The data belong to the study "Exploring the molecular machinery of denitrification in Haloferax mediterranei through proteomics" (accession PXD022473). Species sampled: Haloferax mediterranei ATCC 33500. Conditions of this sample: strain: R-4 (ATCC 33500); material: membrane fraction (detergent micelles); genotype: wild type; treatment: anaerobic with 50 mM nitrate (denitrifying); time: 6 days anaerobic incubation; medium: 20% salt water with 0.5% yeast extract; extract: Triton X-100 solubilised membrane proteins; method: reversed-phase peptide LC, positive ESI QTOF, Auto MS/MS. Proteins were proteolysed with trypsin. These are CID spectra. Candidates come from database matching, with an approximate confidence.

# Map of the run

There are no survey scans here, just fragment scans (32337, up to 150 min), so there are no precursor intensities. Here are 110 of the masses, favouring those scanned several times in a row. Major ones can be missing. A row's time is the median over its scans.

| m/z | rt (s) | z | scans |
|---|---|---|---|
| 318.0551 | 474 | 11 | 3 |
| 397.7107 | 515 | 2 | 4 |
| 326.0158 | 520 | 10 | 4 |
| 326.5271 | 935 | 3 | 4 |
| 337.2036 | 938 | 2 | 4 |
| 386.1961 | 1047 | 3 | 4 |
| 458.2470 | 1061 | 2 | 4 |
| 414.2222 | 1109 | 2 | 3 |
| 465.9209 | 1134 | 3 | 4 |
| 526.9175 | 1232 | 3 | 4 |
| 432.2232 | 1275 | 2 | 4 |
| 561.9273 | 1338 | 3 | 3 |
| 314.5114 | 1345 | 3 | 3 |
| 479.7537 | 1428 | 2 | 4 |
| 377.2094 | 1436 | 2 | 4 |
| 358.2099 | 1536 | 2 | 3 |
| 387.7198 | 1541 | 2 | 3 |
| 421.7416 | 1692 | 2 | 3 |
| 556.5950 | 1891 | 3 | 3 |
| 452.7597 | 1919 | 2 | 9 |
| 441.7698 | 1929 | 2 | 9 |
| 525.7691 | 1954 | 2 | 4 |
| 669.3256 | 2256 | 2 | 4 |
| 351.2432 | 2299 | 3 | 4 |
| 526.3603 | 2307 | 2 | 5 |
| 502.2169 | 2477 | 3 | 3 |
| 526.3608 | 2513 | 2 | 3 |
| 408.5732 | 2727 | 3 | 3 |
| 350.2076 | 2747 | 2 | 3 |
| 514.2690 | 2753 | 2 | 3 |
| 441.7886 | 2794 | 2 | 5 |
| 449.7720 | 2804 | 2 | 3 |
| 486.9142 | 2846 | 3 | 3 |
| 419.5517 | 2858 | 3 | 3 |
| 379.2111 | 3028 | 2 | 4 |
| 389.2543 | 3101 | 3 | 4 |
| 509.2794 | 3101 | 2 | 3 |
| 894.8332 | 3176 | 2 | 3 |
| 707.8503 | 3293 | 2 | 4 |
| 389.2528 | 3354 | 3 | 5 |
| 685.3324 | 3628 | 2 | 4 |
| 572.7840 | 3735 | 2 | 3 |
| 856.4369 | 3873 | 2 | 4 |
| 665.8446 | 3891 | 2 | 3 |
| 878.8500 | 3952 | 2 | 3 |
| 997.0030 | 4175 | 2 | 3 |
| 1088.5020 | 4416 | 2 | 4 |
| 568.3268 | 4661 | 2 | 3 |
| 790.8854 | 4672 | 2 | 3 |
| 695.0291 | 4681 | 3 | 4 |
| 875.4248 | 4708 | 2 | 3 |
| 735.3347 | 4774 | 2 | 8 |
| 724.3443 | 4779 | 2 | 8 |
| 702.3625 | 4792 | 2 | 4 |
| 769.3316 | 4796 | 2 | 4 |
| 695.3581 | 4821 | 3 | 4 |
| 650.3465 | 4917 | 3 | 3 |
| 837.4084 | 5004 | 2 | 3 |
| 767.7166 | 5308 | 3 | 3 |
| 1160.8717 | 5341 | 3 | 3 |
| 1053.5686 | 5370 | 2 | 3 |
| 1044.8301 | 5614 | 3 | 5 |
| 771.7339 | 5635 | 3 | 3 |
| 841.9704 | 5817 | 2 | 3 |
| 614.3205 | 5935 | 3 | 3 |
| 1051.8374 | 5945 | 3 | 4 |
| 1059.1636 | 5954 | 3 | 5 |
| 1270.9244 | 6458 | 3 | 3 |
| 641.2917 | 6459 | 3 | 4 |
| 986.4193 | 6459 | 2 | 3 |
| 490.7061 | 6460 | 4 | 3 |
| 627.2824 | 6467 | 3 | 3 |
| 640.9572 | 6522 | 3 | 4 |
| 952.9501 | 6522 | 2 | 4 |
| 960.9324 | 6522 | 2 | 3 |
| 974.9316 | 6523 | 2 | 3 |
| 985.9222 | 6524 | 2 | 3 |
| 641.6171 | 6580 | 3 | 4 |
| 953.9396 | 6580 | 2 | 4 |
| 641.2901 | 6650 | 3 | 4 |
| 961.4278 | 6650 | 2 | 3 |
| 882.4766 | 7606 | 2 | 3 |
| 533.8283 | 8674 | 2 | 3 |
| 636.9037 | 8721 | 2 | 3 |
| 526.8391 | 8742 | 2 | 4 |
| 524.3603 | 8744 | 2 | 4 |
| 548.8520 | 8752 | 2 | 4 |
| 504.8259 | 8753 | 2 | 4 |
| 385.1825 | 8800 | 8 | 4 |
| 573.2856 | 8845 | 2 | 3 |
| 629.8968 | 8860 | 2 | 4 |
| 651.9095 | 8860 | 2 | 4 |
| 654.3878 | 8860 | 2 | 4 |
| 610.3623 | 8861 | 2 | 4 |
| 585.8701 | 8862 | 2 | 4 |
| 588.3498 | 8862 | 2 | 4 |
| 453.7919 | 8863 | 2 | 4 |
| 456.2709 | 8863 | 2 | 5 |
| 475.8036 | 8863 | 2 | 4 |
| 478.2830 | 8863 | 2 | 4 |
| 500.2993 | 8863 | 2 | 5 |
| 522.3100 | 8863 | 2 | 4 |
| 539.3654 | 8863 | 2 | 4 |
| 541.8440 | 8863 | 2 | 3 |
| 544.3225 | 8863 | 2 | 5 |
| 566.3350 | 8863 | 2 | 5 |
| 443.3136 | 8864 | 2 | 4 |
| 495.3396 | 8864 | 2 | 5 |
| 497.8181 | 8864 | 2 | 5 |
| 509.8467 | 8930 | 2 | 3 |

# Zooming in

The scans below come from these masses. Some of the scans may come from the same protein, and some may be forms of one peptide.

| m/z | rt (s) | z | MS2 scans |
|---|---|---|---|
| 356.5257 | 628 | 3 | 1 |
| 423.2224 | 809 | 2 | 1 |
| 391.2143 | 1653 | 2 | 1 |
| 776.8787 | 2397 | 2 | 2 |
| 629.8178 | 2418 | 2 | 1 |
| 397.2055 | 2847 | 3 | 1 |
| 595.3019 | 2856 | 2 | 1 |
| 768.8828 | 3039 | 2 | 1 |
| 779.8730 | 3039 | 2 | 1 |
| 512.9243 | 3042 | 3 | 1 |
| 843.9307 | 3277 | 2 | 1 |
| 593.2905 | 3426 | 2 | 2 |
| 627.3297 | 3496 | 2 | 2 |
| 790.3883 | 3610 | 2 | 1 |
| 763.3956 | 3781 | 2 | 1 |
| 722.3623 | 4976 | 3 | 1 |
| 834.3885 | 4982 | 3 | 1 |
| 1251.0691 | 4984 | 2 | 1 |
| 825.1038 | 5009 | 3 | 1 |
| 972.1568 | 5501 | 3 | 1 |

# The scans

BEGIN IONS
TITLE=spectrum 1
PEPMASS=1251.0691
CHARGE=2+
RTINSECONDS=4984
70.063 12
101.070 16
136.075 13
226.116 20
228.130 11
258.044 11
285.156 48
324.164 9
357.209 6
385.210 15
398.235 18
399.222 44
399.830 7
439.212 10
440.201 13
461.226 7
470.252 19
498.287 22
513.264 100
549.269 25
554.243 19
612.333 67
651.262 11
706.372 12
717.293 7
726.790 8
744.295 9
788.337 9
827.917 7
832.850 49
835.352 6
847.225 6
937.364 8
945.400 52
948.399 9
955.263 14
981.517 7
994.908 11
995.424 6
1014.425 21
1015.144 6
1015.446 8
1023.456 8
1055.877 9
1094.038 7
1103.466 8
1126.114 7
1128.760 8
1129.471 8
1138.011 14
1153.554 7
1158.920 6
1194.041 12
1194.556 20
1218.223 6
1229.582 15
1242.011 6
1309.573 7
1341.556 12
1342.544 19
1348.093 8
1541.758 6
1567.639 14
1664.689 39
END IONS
Best hit: [+43.0058]-AIGLDVPQPPEPDDPEAYDYEK
Match confidence: high
From: Small ribosomal subunit protein uS17 (rpsQ, I3R7Q0)
Fragment annotation:
439.212	y3
554.243	y4
717.293	y5
788.337	y6
1014.425	y8
1129.471	y9
1341.556	y11
1567.639	y13
1664.689	y14
832.850	y14^2+
945.400	y16^2+
1194.041	y21^2+
228.130	b2
285.156	b3
398.235	b4
513.264	b5
612.333	b6
726.790	y12-18^2+
226.116	PQ internal
399.222	IGLD internal
651.262	PPEPDD internal
70.063	immonium P
101.070	immonium Q
136.075	immonium Y

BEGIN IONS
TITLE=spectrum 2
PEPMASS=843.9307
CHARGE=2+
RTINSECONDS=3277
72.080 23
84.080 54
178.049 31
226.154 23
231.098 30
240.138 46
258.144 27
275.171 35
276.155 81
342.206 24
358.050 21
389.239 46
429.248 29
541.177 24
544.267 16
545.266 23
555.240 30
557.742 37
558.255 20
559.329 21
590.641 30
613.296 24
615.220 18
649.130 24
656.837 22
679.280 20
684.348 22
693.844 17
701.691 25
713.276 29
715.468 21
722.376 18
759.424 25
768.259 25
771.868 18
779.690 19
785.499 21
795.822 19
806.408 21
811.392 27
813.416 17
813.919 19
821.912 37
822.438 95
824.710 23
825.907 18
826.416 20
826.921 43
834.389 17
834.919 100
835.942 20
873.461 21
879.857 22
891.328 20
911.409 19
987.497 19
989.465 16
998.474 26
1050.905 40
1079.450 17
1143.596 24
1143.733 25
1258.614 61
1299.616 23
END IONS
Best hit: GTVK[+43.0058]DGVNNAEAVIEK
Match confidence: high
From: PTS sugar transporter subunit IIC (ptsB, I3R4V6)
Fragment annotation:
276.155	y2
389.239	y3
759.424	y7
873.461	y8
987.497	y9
1143.596	y11
1258.614	y12
258.144	b3
429.248	b4
544.267	b5
806.408	y15-18^2+
240.138	b3-18
911.409	b9-17
834.919	precursor-18^2+
72.080	immonium V
84.080	immonium K-17

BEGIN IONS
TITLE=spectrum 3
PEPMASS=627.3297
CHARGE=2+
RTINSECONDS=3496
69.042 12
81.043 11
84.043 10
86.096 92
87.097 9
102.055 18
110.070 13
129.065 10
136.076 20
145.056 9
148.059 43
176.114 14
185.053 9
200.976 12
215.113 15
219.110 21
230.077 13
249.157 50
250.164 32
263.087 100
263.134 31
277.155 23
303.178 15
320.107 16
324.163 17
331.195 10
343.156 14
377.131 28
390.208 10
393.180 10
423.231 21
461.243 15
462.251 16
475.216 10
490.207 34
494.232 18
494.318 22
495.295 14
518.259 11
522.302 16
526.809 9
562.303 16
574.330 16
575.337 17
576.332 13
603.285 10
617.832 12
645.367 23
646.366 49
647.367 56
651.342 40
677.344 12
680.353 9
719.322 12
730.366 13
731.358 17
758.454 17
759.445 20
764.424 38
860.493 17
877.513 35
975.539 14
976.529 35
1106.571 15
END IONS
Best hit: SHVVVEIIGGDE
Match confidence: high
From: Small ribosomal subunit protein uS17 (rpsQ, I3R7Q0)
Fragment annotation:
148.059	y1
263.087	y2
320.107	y3
377.131	y4
490.207	y5
603.285	y6
324.163	b3
423.231	b4
522.302	b5
651.342	b6
764.424	b7
877.513	b8
1106.571	b11
230.077	GGD internal
343.156	IGGD internal
84.043	immonium E-18
86.096	immonium L/I
102.055	immonium E
110.070	immonium H
Apparently also in the isolation window: LYDTIALASAGR, 2+, precursor 625.84. Ions: b2 277.155, y3 303.178, y4 390.208, y5 461.243, y6 574.330, y7 645.367, b6 677.344

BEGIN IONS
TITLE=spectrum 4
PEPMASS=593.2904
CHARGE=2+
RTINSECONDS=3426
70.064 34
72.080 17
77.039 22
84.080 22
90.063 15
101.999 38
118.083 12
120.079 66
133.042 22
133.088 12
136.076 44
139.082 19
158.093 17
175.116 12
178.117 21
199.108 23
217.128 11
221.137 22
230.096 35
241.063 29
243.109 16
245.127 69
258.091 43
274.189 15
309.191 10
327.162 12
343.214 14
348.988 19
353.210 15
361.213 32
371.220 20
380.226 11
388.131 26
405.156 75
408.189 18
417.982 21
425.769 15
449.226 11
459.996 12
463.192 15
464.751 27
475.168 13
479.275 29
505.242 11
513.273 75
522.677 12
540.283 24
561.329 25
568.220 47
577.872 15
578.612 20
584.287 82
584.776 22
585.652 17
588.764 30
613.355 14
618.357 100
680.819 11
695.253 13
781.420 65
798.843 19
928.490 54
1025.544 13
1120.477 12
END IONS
Best hit: C[+57.0215]PFYGSLSVR
Match confidence: very high
From: Small ribosomal subunit protein uS17 (rpsQ, I3R7Q0)
Fragment annotation:
175.116	y1
274.189	y2
361.213	y3
561.329	y5
618.357	y6
781.420	y7
928.490	y8
464.751	y8^2+
1025.544	y9
513.273	y9^2+
258.091	b2
405.156	b3
568.220	b4
158.093	y1-17
343.214	y3-18
133.042	a1
230.096	a2
584.287	precursor-18^2+
584.776	precursor-17^2+
245.127	PF internal
408.189	PFY internal
70.064	immonium P
72.080	immonium V
120.079	immonium F
136.076	immonium Y

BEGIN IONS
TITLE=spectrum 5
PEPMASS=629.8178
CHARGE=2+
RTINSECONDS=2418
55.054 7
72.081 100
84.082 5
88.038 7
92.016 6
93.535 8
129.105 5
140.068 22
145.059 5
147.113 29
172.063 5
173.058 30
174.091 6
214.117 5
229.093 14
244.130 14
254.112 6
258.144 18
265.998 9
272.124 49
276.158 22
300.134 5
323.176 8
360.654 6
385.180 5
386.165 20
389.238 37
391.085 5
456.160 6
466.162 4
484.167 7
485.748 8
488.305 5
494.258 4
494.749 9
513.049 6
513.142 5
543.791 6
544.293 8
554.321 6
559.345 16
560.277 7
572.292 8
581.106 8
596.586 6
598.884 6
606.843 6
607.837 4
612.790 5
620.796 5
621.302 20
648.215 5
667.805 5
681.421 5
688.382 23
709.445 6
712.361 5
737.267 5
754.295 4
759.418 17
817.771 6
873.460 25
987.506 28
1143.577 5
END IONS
Compared with scan 2, the neutral mass is about 428.23 Da lighter. Shared peaks include that scan's y2, y3, y7, y8 and y9.
Best hit: DGVNNAEAVIEK
Match confidence: very high
From: PTS sugar transporter subunit IIC (ptsB, I3R4V6)
Fragment annotation:
147.113	y1
276.158	y2
389.238	y3
488.305	y4
559.345	y5
688.382	y6
759.418	y7
873.460	y8
987.506	y9
494.258	y9^2+
543.791	y10^2+
173.058	b2
272.124	b3
386.165	b4
258.144	y2-18
485.748	y9-17^2+
254.112	b3-18
754.295	b8-17
88.038	a1
145.059	a2
244.130	a3
621.302	precursor-17^2+
214.117	VN internal
229.093	NN internal
385.180	GVNN internal
72.081	immonium V
84.082	immonium K-17
544.293	y10^2+ 13C

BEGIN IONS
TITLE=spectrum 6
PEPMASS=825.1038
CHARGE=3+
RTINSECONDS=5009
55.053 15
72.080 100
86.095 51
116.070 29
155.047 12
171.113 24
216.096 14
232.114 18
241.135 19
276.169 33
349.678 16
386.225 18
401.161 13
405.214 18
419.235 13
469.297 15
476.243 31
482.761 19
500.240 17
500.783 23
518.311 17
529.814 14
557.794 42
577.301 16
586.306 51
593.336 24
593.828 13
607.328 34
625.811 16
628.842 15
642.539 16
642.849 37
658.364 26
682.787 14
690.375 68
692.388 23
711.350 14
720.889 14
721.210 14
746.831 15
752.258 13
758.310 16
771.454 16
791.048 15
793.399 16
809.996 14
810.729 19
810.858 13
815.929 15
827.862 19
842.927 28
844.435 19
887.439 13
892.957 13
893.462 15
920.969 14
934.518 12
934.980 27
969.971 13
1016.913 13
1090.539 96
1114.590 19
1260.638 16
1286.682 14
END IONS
Best hit: IPAHVPGVLDDVAVGDEVTIAETR
Match confidence: very high
From: Small ribosomal subunit protein uS17 (rpsQ, I3R7Q0)
Fragment annotation:
276.169	y2
405.214	y3
476.243	y4
690.375	y6
1090.539	y10
1260.638	y12
419.235	b4
518.311	b5
771.454	b8
386.225	b8^2+
1114.590	b11
557.794	b11^2+
607.328	b12^2+
642.849	b13^2+
692.388	b14^2+
720.889	b15^2+
842.927	b17^2+
586.306	y11-18^2+
892.957	y17-17^2+
920.969	y18-18^2+
969.971	y19-17^2+
171.113	VA internal
72.080	immonium V
86.095	immonium L/I
893.462	y17-17^2+ 13C

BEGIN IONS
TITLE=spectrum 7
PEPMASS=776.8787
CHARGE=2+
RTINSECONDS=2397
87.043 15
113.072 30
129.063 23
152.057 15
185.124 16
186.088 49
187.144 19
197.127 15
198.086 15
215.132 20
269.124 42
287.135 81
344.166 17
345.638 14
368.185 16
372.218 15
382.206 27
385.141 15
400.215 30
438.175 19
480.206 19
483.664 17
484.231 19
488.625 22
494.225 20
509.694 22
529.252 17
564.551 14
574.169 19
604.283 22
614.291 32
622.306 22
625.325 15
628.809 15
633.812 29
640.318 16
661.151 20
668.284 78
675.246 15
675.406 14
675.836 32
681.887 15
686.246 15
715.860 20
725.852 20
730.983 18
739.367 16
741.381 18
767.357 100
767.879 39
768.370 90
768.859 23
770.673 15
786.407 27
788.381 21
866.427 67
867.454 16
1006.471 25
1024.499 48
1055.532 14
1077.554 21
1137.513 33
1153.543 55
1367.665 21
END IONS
Best hit: GQTLEGTVVSTDM[+15.9949]AK
Match confidence: very high
From: Small ribosomal subunit protein uS17 (rpsQ, I3R7Q0)
Fragment annotation:
480.206	y4
668.284	y6
767.357	y7
866.427	y8
1024.499	y10
1153.543	y11
633.812	y12^2+
1367.665	y13
186.088	b2
287.135	b3
400.215	b4
529.252	b5
786.407	b8
1006.471	y10-18
675.836	y13-17^2+
739.367	y14-18^2+
269.124	b3-18
382.206	b4-18
867.454	b9-18
1055.532	b11-18
767.879	precursor-18^2+
768.370	precursor-17^2+

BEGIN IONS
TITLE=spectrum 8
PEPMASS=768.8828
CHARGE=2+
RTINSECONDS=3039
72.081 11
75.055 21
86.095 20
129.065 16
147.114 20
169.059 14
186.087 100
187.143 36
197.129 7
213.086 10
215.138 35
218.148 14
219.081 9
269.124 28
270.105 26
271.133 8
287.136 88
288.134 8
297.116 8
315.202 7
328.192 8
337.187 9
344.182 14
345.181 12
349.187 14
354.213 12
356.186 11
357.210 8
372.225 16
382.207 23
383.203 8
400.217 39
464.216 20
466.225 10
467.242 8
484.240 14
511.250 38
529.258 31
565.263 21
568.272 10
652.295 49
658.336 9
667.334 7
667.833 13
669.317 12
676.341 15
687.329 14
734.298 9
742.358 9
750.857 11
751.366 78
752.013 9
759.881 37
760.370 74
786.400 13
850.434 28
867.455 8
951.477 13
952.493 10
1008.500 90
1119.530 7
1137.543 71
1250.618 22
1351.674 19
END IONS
Relative to scan 7, the neutral mass is about 15.99 Da lighter. The peaks in common include that scan's b2, b3, b4, b5 and b8. Moved by the same mass: that scan's y4 to 464.216, y6 to 652.295, y7 to 751.366, y8 to 850.434, y10 to 1008.500.
Best hit: GQTLEGTVVSTDMAK
Match confidence: very high
From: Small ribosomal subunit protein uS17 (rpsQ, I3R7Q0)
Fragment annotation:
147.114	y1
218.148	y2
349.187	y3
464.216	y4
565.263	y5
652.295	y6
751.366	y7
850.434	y8
951.477	y9
1008.500	y10
1137.543	y11
1250.618	y12
1351.674	y13
676.341	y13^2+
186.087	b2
287.136	b3
400.217	b4
529.258	b5
687.329	b7
786.400	b8
467.242	y9-18^2+
1119.530	y11-18
667.334	y13-18^2+
667.833	y13-17^2+
169.059	b2-17
269.124	b3-18
270.105	b3-17
382.207	b4-18
511.250	b5-18
568.272	b6-18
669.317	b7-18
867.455	b9-18
372.225	a4
759.881	precursor-18^2+
760.370	precursor-17^2+
187.143	TL-28 internal
197.129	TL-18 internal
215.138	TL internal
344.182	TLE internal
357.210	GTVV internal
72.081	immonium V
86.095	immonium L/I

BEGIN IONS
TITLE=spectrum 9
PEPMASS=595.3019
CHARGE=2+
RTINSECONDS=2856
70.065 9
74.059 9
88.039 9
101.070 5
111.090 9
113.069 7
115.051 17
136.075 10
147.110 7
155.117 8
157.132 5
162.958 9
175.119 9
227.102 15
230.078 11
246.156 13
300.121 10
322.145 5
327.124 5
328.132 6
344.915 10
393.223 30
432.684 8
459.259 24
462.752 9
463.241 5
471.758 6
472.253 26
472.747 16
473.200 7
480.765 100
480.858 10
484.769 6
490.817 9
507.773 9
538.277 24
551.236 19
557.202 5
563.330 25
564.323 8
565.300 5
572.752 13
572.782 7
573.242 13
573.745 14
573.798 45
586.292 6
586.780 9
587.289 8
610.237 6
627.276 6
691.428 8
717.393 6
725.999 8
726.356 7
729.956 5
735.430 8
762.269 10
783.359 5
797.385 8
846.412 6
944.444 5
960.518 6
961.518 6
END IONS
Best hit: unidentified

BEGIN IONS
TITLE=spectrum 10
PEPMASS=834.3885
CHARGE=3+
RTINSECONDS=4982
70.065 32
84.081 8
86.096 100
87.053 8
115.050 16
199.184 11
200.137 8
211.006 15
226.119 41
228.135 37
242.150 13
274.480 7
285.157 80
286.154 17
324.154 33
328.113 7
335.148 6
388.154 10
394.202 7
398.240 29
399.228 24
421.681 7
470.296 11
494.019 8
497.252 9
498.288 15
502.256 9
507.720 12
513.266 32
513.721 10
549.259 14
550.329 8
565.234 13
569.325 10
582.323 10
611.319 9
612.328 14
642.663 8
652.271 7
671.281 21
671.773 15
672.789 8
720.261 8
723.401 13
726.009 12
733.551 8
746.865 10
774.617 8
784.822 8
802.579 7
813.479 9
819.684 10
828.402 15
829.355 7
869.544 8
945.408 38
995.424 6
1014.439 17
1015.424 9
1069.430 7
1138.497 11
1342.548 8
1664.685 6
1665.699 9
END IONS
Best hit: [+43.0058]-AIGLDVPQPPEPDDPEAYDYEK
Match confidence: low
From: Small ribosomal subunit protein uS17 (rpsQ, I3R7Q0), if the peptide is right
Fragment annotation:
1014.439	y8
507.720	y8^2+
565.234	y9^2+
671.281	y11^2+
1664.685	y14
945.408	y16^2+
115.050	b1
228.135	b2
285.157	b3
398.240	b4
513.266	b5
612.328	b6
200.137	a2
226.119	PQ internal
324.154	PPE internal
328.113	PDD internal
70.065	immonium P
84.081	immonium K-17
86.096	immonium L/I
1665.699	y14 13C

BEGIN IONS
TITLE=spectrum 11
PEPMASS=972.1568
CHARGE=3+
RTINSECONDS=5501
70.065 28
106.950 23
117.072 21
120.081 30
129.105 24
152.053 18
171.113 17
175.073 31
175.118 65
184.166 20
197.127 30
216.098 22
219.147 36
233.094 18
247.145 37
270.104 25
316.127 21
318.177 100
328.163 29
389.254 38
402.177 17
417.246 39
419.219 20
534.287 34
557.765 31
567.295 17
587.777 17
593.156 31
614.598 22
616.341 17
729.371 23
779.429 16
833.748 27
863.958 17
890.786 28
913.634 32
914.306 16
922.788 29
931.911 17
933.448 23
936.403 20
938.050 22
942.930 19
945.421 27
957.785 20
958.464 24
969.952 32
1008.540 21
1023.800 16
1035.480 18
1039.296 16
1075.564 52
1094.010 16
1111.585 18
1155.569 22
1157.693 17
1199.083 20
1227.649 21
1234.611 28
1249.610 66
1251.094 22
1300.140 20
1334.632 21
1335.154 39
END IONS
Best hit: FVAVTSC[+57.0215]PTGIAHSQMAAENLLQIAER
Match confidence: high
From: PTS sugar transporter subunit IIC (ptsB, I3R4V6)
Fragment annotation:
175.118	y1
616.341	y5
1227.649	y11
1075.564	y20^2+
1155.569	y21^2+
1199.083	y22^2+
1249.610	y23^2+
247.145	b2
318.177	b3
417.246	b4
534.287	y9-18^2+
219.147	a2
389.254	a4
402.177	QMAA internal
70.065	immonium P
120.081	immonium F

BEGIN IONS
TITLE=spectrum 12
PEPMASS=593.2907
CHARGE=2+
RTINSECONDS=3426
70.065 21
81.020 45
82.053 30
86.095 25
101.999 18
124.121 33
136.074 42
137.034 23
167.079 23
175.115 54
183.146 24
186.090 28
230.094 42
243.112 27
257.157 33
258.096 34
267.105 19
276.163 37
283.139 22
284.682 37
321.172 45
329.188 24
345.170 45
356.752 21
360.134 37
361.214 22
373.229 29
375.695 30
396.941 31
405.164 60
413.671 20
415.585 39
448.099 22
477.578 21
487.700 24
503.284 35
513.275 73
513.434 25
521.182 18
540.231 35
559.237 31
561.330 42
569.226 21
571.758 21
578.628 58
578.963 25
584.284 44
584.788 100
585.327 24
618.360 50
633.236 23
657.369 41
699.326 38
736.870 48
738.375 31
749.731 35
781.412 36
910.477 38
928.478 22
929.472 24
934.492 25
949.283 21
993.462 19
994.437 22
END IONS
The same precursor as scan 4 and at about the same time. Recurring here: scan 4's b3, y1, y3, y5, y6, y7, y8 and y9^2+.
Best hit: C[+57.0215]PFYGSLSVR
Match confidence: very high
From: Small ribosomal subunit protein uS17 (rpsQ, I3R7Q0)
Fragment annotation:
175.115	y1
361.214	y3
561.330	y5
618.360	y6
781.412	y7
928.478	y8
513.275	y9^2+
405.164	b3
257.157	y2-17
910.477	y8-18
993.462	b9-18
230.094	a2
584.284	precursor-18^2+
70.065	immonium P
86.095	immonium L/I
136.074	immonium Y

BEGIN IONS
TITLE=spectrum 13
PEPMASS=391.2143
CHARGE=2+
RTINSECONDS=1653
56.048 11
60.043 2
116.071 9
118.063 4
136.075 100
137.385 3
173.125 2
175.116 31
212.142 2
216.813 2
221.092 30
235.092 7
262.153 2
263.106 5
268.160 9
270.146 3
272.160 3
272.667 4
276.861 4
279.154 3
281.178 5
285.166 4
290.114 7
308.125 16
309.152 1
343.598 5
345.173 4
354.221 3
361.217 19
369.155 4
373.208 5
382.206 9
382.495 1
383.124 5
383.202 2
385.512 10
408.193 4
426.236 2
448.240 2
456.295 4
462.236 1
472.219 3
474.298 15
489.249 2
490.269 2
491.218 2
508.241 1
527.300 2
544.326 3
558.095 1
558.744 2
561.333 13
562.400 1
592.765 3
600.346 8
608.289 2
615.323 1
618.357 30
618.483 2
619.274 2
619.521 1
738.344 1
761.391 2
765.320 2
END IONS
Relative to scan 4, the neutral mass is about 404.15 Da lighter. The peaks in common include scan 4's y1, y3, y5 and y6.
Best hit: YGSLSVR
Match confidence: very high
From: Small ribosomal subunit protein uS17 (rpsQ, I3R7Q0)
Fragment annotation:
175.116	y1
361.217	y3
474.298	y4
561.333	y5
618.357	y6
221.092	b2
308.125	b3
508.241	b5
456.295	y4-18
600.346	y6-18
290.114	b3-18
382.206	precursor-18^2+
345.173	GSLS internal
136.075	immonium Y

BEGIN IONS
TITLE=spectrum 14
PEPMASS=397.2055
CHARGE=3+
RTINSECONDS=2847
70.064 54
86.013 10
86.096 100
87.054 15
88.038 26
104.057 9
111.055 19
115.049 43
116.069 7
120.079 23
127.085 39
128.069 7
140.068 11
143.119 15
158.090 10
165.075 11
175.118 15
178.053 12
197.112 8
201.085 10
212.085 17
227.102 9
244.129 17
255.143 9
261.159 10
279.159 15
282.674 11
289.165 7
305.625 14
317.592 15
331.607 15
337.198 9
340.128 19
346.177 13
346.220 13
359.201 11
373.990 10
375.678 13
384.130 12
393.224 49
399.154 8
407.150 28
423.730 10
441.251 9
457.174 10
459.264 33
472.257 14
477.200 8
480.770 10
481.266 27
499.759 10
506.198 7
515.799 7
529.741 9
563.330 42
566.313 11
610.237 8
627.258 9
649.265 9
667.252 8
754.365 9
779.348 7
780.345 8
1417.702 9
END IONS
Best hit: GGDPEK[+43.0058]GLFAR
Match confidence: low
Other candidates: [+43.0058]-GGDPEKGLFAR - very low
Positional isomers that this scan does not fully resolve.
From: PTS sugar transporter subunit IIC (ptsB, I3R4V6), if the peptide is right
Fragment annotation (best match):
175.118	y1
393.224	y3
563.330	y5
480.770	y8^2+
115.049	b2
158.090	y1-17
359.201	y6-17^2+
423.730	y7-17^2+
472.257	y8-17^2+
610.237	b6-17
305.625	b6-17^2+
780.345	b8-17
87.054	a2
227.102	PE internal
261.159	LF internal
399.154	GDPE internal
70.064	immonium P
86.096	immonium L/I
88.038	immonium D
120.079	immonium F

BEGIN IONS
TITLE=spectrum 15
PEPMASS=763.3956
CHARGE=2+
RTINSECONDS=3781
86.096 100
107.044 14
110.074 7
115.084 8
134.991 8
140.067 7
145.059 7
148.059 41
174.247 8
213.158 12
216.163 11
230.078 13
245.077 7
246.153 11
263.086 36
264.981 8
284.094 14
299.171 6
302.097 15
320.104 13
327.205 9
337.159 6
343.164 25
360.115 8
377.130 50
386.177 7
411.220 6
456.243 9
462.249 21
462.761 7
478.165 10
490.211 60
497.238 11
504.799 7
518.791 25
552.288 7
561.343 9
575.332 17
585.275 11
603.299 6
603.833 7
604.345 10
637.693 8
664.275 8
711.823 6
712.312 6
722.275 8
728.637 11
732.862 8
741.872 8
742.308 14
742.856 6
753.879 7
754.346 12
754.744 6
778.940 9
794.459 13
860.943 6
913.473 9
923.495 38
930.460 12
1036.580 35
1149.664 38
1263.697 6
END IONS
Compared with scan 3, the neutral mass is about 272.13 Da heavier. The peaks in common include scan 3's y1, y2, y3, y4, y5 and y6. Shifted by that mass: scan 3's b6 to 923.495 (b8 here), b8 to 1149.664 (b10 here).
Best hit: TK[+43.0058]SHVVVEIIGGDE
Match confidence: low
Other candidates: [+43.0058]-TKSHVVVEIIGGDE - very low
Positional isomers that this scan does not fully resolve.
From: Small ribosomal subunit protein uS17 (rpsQ, I3R7Q0), if the peptide is right
Fragment annotation (best match):
148.059	y1
263.086	y2
320.104	y3
377.130	y4
490.211	y5
603.299	y6
930.460	y9
497.238	b4
794.459	b7
923.495	b8
462.249	b8^2+
1036.580	b9
518.791	b9^2+
1149.664	b10
575.332	b10^2+
603.833	b11^2+
1263.697	b12
245.077	y2-18
302.097	y3-18
585.275	y6-18
343.164	b3-17
230.078	GGD internal
86.096	immonium L/I
110.074	immonium H

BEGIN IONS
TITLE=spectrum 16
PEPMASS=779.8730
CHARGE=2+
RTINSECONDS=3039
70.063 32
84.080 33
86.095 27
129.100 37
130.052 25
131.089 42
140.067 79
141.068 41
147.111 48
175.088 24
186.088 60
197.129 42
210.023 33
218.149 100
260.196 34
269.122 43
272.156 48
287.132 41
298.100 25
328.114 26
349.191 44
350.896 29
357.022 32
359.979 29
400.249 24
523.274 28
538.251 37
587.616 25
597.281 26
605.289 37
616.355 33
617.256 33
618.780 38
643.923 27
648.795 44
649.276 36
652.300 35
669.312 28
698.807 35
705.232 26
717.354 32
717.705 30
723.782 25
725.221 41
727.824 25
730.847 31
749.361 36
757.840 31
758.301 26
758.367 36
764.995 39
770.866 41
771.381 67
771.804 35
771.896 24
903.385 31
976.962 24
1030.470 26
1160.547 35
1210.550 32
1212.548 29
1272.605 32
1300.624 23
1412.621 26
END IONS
Best hit: GQTLEGTVVSTDMAK with a sodium ion in place of a proton (+21.982 Da); the site is not settled
Match confidence: low
From: Small ribosomal subunit protein uS17 (rpsQ, I3R7Q0), if the peptide is right
Fragment annotation:
147.111	y1
218.149	y2
349.191	y3
652.300	y6
1272.605	y12
186.088	b2
287.132	b3
1210.550	b12
1412.621	b14
129.100	y1-18
269.122	b3-18
770.866	precursor-18^2+
84.080	immonium K-17
86.095	immonium L/I

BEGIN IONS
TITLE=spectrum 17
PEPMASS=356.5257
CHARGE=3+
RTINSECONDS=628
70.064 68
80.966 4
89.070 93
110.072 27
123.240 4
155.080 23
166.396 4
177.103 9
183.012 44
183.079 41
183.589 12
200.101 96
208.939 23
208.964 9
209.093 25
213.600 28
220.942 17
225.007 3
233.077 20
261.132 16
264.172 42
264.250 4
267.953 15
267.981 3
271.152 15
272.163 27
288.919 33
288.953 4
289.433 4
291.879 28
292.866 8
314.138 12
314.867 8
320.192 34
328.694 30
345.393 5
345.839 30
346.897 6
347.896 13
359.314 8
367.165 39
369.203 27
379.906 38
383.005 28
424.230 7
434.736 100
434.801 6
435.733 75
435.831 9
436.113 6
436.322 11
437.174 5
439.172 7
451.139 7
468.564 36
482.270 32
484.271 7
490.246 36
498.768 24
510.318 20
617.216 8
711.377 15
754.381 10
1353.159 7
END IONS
Best hit: AQPDEPVRR
Match confidence: high
From: PTS sugar transporter subunit IIC (ptsB, I3R4V6)
Fragment annotation:
264.172	y4^2+
328.694	y5^2+
434.736	y7^2+
498.768	y8^2+
200.101	b2
510.318	y4-17
754.381	y6-17
490.246	y8-17^2+
183.079	b2-17
482.270	EPVR internal
70.064	immonium P

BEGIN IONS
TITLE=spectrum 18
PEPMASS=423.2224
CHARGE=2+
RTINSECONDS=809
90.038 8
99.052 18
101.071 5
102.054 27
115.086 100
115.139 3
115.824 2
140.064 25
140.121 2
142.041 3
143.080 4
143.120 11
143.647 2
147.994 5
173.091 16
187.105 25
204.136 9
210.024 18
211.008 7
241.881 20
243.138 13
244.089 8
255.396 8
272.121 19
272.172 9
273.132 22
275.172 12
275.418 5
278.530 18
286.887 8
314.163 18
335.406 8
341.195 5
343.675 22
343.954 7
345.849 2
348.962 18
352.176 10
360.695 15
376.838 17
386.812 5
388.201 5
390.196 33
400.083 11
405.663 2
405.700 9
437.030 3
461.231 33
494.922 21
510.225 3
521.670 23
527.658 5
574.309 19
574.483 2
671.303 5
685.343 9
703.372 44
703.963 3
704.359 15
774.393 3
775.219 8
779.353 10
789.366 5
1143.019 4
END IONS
Best hit: AAELADAGK
Match confidence: very high
From: PTS sugar transporter subunit IIC (ptsB, I3R4V6)
Fragment annotation:
204.136	y2
275.172	y3
390.196	y4
461.231	y5
574.309	y6
703.372	y7
352.176	y7^2+
774.393	y8
143.080	b2
272.121	b3
187.105	y2-17
685.343	y7-18
343.675	y7-17^2+
115.086	a2
244.089	DAG internal
102.054	immonium E

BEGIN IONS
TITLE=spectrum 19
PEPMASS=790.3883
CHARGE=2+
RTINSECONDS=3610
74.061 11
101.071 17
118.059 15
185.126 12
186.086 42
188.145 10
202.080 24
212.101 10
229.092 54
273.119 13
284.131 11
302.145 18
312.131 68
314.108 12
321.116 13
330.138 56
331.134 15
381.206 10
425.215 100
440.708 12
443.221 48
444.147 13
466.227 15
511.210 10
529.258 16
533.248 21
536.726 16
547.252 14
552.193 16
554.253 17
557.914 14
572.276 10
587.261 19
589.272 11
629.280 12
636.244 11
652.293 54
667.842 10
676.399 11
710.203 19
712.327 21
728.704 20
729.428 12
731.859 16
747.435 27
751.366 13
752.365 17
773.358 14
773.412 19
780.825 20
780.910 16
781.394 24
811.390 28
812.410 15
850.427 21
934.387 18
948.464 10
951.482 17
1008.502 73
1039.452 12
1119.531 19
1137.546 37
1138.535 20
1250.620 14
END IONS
Against scan 8, this peptide measures about 43.01 Da heavier. Shared peaks include scan 8's y6, y7, y8, y9, y10, y11 and y12. Shifted by that mass: scan 8's b2 to 229.092, b3 to 330.138, b4 to 443.221, b5 to 572.276.
Best hit: [+43.0058]-GQTLEGTVVSTDMAK
Match confidence: high
From: Small ribosomal subunit protein uS17 (rpsQ, I3R7Q0)
Fragment annotation:
652.293	y6
751.366	y7
850.427	y8
951.482	y9
1008.502	y10
1137.546	y11
1250.620	y12
229.092	b2
330.138	b3
443.221	b4
572.276	b5
629.280	b6
547.252	y5-18
1119.531	y11-18
731.859	y14-17^2+
312.131	b3-18
425.215	b4-18
554.253	b5-18
712.327	b7-18
811.390	b8-18
302.145	a3
781.394	precursor-18^2+
74.061	immonium T
101.071	immonium Q

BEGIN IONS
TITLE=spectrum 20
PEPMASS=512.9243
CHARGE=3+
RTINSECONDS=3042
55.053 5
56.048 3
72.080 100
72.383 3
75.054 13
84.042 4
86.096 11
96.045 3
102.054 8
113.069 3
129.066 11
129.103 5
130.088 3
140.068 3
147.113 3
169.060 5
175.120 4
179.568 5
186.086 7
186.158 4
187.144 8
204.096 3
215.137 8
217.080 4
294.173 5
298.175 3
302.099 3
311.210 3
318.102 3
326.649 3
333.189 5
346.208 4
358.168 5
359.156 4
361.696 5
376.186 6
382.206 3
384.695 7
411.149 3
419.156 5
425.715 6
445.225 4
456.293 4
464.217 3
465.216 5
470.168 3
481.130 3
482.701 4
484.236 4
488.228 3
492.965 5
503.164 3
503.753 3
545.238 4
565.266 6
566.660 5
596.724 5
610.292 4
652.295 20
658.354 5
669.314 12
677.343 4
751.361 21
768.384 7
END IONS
The same neutral mass as scan 8, at another charge and at about the same time. Recurring here: that scan's b2, y1, y4, y5, y6 and y7.
Best hit: GQTLEGTVVSTDMAK
Match confidence: very high
From: Small ribosomal subunit protein uS17 (rpsQ, I3R7Q0)
Fragment annotation:
147.113	y1
464.217	y4
565.266	y5
652.295	y6
326.649	y6^2+
751.361	y7
376.186	y7^2+
425.715	y8^2+
186.086	b2
129.103	y1-18
130.088	y1-17
169.060	b2-17
382.206	b4-18
669.314	b7-18
768.384	b8-18
187.144	TL-28 internal
215.137	TL internal
217.080	TD internal
419.156	TDMA internal
72.080	immonium V
86.096	immonium L/I
102.054	immonium E

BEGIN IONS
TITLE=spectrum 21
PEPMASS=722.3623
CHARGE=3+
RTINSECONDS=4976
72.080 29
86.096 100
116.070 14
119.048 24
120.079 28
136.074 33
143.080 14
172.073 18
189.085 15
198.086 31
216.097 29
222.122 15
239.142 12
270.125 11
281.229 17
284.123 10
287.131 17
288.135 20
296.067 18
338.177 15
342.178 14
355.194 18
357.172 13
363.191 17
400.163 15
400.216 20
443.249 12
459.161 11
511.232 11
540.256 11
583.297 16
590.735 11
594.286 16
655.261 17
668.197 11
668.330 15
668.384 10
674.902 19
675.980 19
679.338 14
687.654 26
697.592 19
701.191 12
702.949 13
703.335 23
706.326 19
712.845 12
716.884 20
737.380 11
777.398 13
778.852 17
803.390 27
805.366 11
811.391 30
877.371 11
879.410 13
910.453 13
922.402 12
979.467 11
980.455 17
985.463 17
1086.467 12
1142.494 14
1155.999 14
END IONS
Best hit: no reliable match

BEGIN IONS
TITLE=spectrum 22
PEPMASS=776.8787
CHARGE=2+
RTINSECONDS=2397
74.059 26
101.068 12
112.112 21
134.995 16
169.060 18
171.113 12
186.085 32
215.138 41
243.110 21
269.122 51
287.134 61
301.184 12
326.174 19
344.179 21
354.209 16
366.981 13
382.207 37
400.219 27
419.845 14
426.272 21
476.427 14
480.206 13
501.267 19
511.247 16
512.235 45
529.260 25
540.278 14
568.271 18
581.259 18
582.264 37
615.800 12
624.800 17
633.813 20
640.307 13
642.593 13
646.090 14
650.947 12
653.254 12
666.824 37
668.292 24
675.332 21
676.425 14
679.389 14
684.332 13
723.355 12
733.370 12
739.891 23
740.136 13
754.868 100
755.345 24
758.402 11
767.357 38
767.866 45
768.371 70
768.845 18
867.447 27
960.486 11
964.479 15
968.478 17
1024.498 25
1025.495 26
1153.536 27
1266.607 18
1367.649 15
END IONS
Same precursor as scan 7 and at about the same time. The peaks in common include that scan's b5, y4, y6, y7, y10, y11, y12^2+ and y13.
Best hit: GQTLEGTVVSTDM[+15.9949]AK
Match confidence: very high
From: Small ribosomal subunit protein uS17 (rpsQ, I3R7Q0)
Fragment annotation:
480.206	y4
581.259	y5
668.292	y6
767.357	y7
1024.498	y10
1153.536	y11
1266.607	y12
633.813	y12^2+
1367.649	y13
684.332	y13^2+
186.085	b2
287.134	b3
400.219	b4
529.260	b5
301.184	y3-64
624.800	y12-18^2+
675.332	y13-18^2+
169.060	b2-17
269.122	b3-18
382.207	b4-18
511.247	b5-18
512.235	b5-17
568.271	b6-18
867.447	b9-18
501.267	a5
767.866	precursor-18^2+
768.371	precursor-17^2+
215.138	TL internal
344.179	TLE internal
74.059	immonium T
1025.495	y10 13C

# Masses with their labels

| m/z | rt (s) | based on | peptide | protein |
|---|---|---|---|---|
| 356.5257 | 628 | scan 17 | AQPDEPVRR | ptsB |
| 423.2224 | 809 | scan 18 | AAELADAGK | ptsB |
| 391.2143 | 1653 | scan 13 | YGSLSVR | rpsQ |
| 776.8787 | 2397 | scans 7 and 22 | GQTLEGTVVSTDM[+15.9949]AK | rpsQ |
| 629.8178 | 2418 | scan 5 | DGVNNAEAVIEK | ptsB |
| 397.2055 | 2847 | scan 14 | GGDPEK[+43.0058]GLFAR (only a guess) | ptsB, if the peptide is right |
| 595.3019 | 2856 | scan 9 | unknown | - |
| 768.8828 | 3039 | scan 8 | GQTLEGTVVSTDMAK | rpsQ |
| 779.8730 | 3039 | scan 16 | GQTLEGTVVSTDMAK with a sodium ion in place of a proton (+21.982 Da) (unlocalised) (only a guess) | rpsQ, if the peptide is right |
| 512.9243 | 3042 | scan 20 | GQTLEGTVVSTDMAK | rpsQ |
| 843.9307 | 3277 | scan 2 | GTVK[+43.0058]DGVNNAEAVIEK | ptsB |
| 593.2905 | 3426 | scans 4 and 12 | C[+57.0215]PFYGSLSVR | rpsQ |
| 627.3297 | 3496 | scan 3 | SHVVVEIIGGDE | rpsQ |
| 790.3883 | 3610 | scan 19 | [+43.0058]-GQTLEGTVVSTDMAK | rpsQ |
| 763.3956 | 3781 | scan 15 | TK[+43.0058]SHVVVEIIGGDE (uncertain) | rpsQ, if the peptide is right |
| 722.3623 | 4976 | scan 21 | unknown | - |
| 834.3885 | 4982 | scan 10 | [+43.0058]-AIGLDVPQPPEPDDPEAYDYEK (only a guess) | rpsQ, if the peptide is right |
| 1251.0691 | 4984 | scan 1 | [+43.0058]-AIGLDVPQPPEPDDPEAYDYEK | rpsQ |
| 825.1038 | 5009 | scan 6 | IPAHVPGVLDDVAVGDEVTIAETR | rpsQ |
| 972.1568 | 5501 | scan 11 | FVAVTSC[+57.0215]PTGIAHSQMAAENLLQIAER | ptsB |

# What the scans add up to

- Scans 1, 3, 4, 6, 7, 8, 12, 13, 19, 20 and 22: 6 peptides of Small ribosomal subunit protein uS17 (rpsQ, I3R7Q0). These scans cover residues 2-48, 73-96 and 103-114 of its 114 residues. Scans 10, 15 and 16 may belong here too.
- Scans 2, 5, 11, 17 and 18: 5 peptides of PTS sugar transporter subunit IIC (ptsB, I3R4V6). These scans cover residues 3-29, 80-104 and 136-144 of its 161 residues. Scan 14 may belong here too.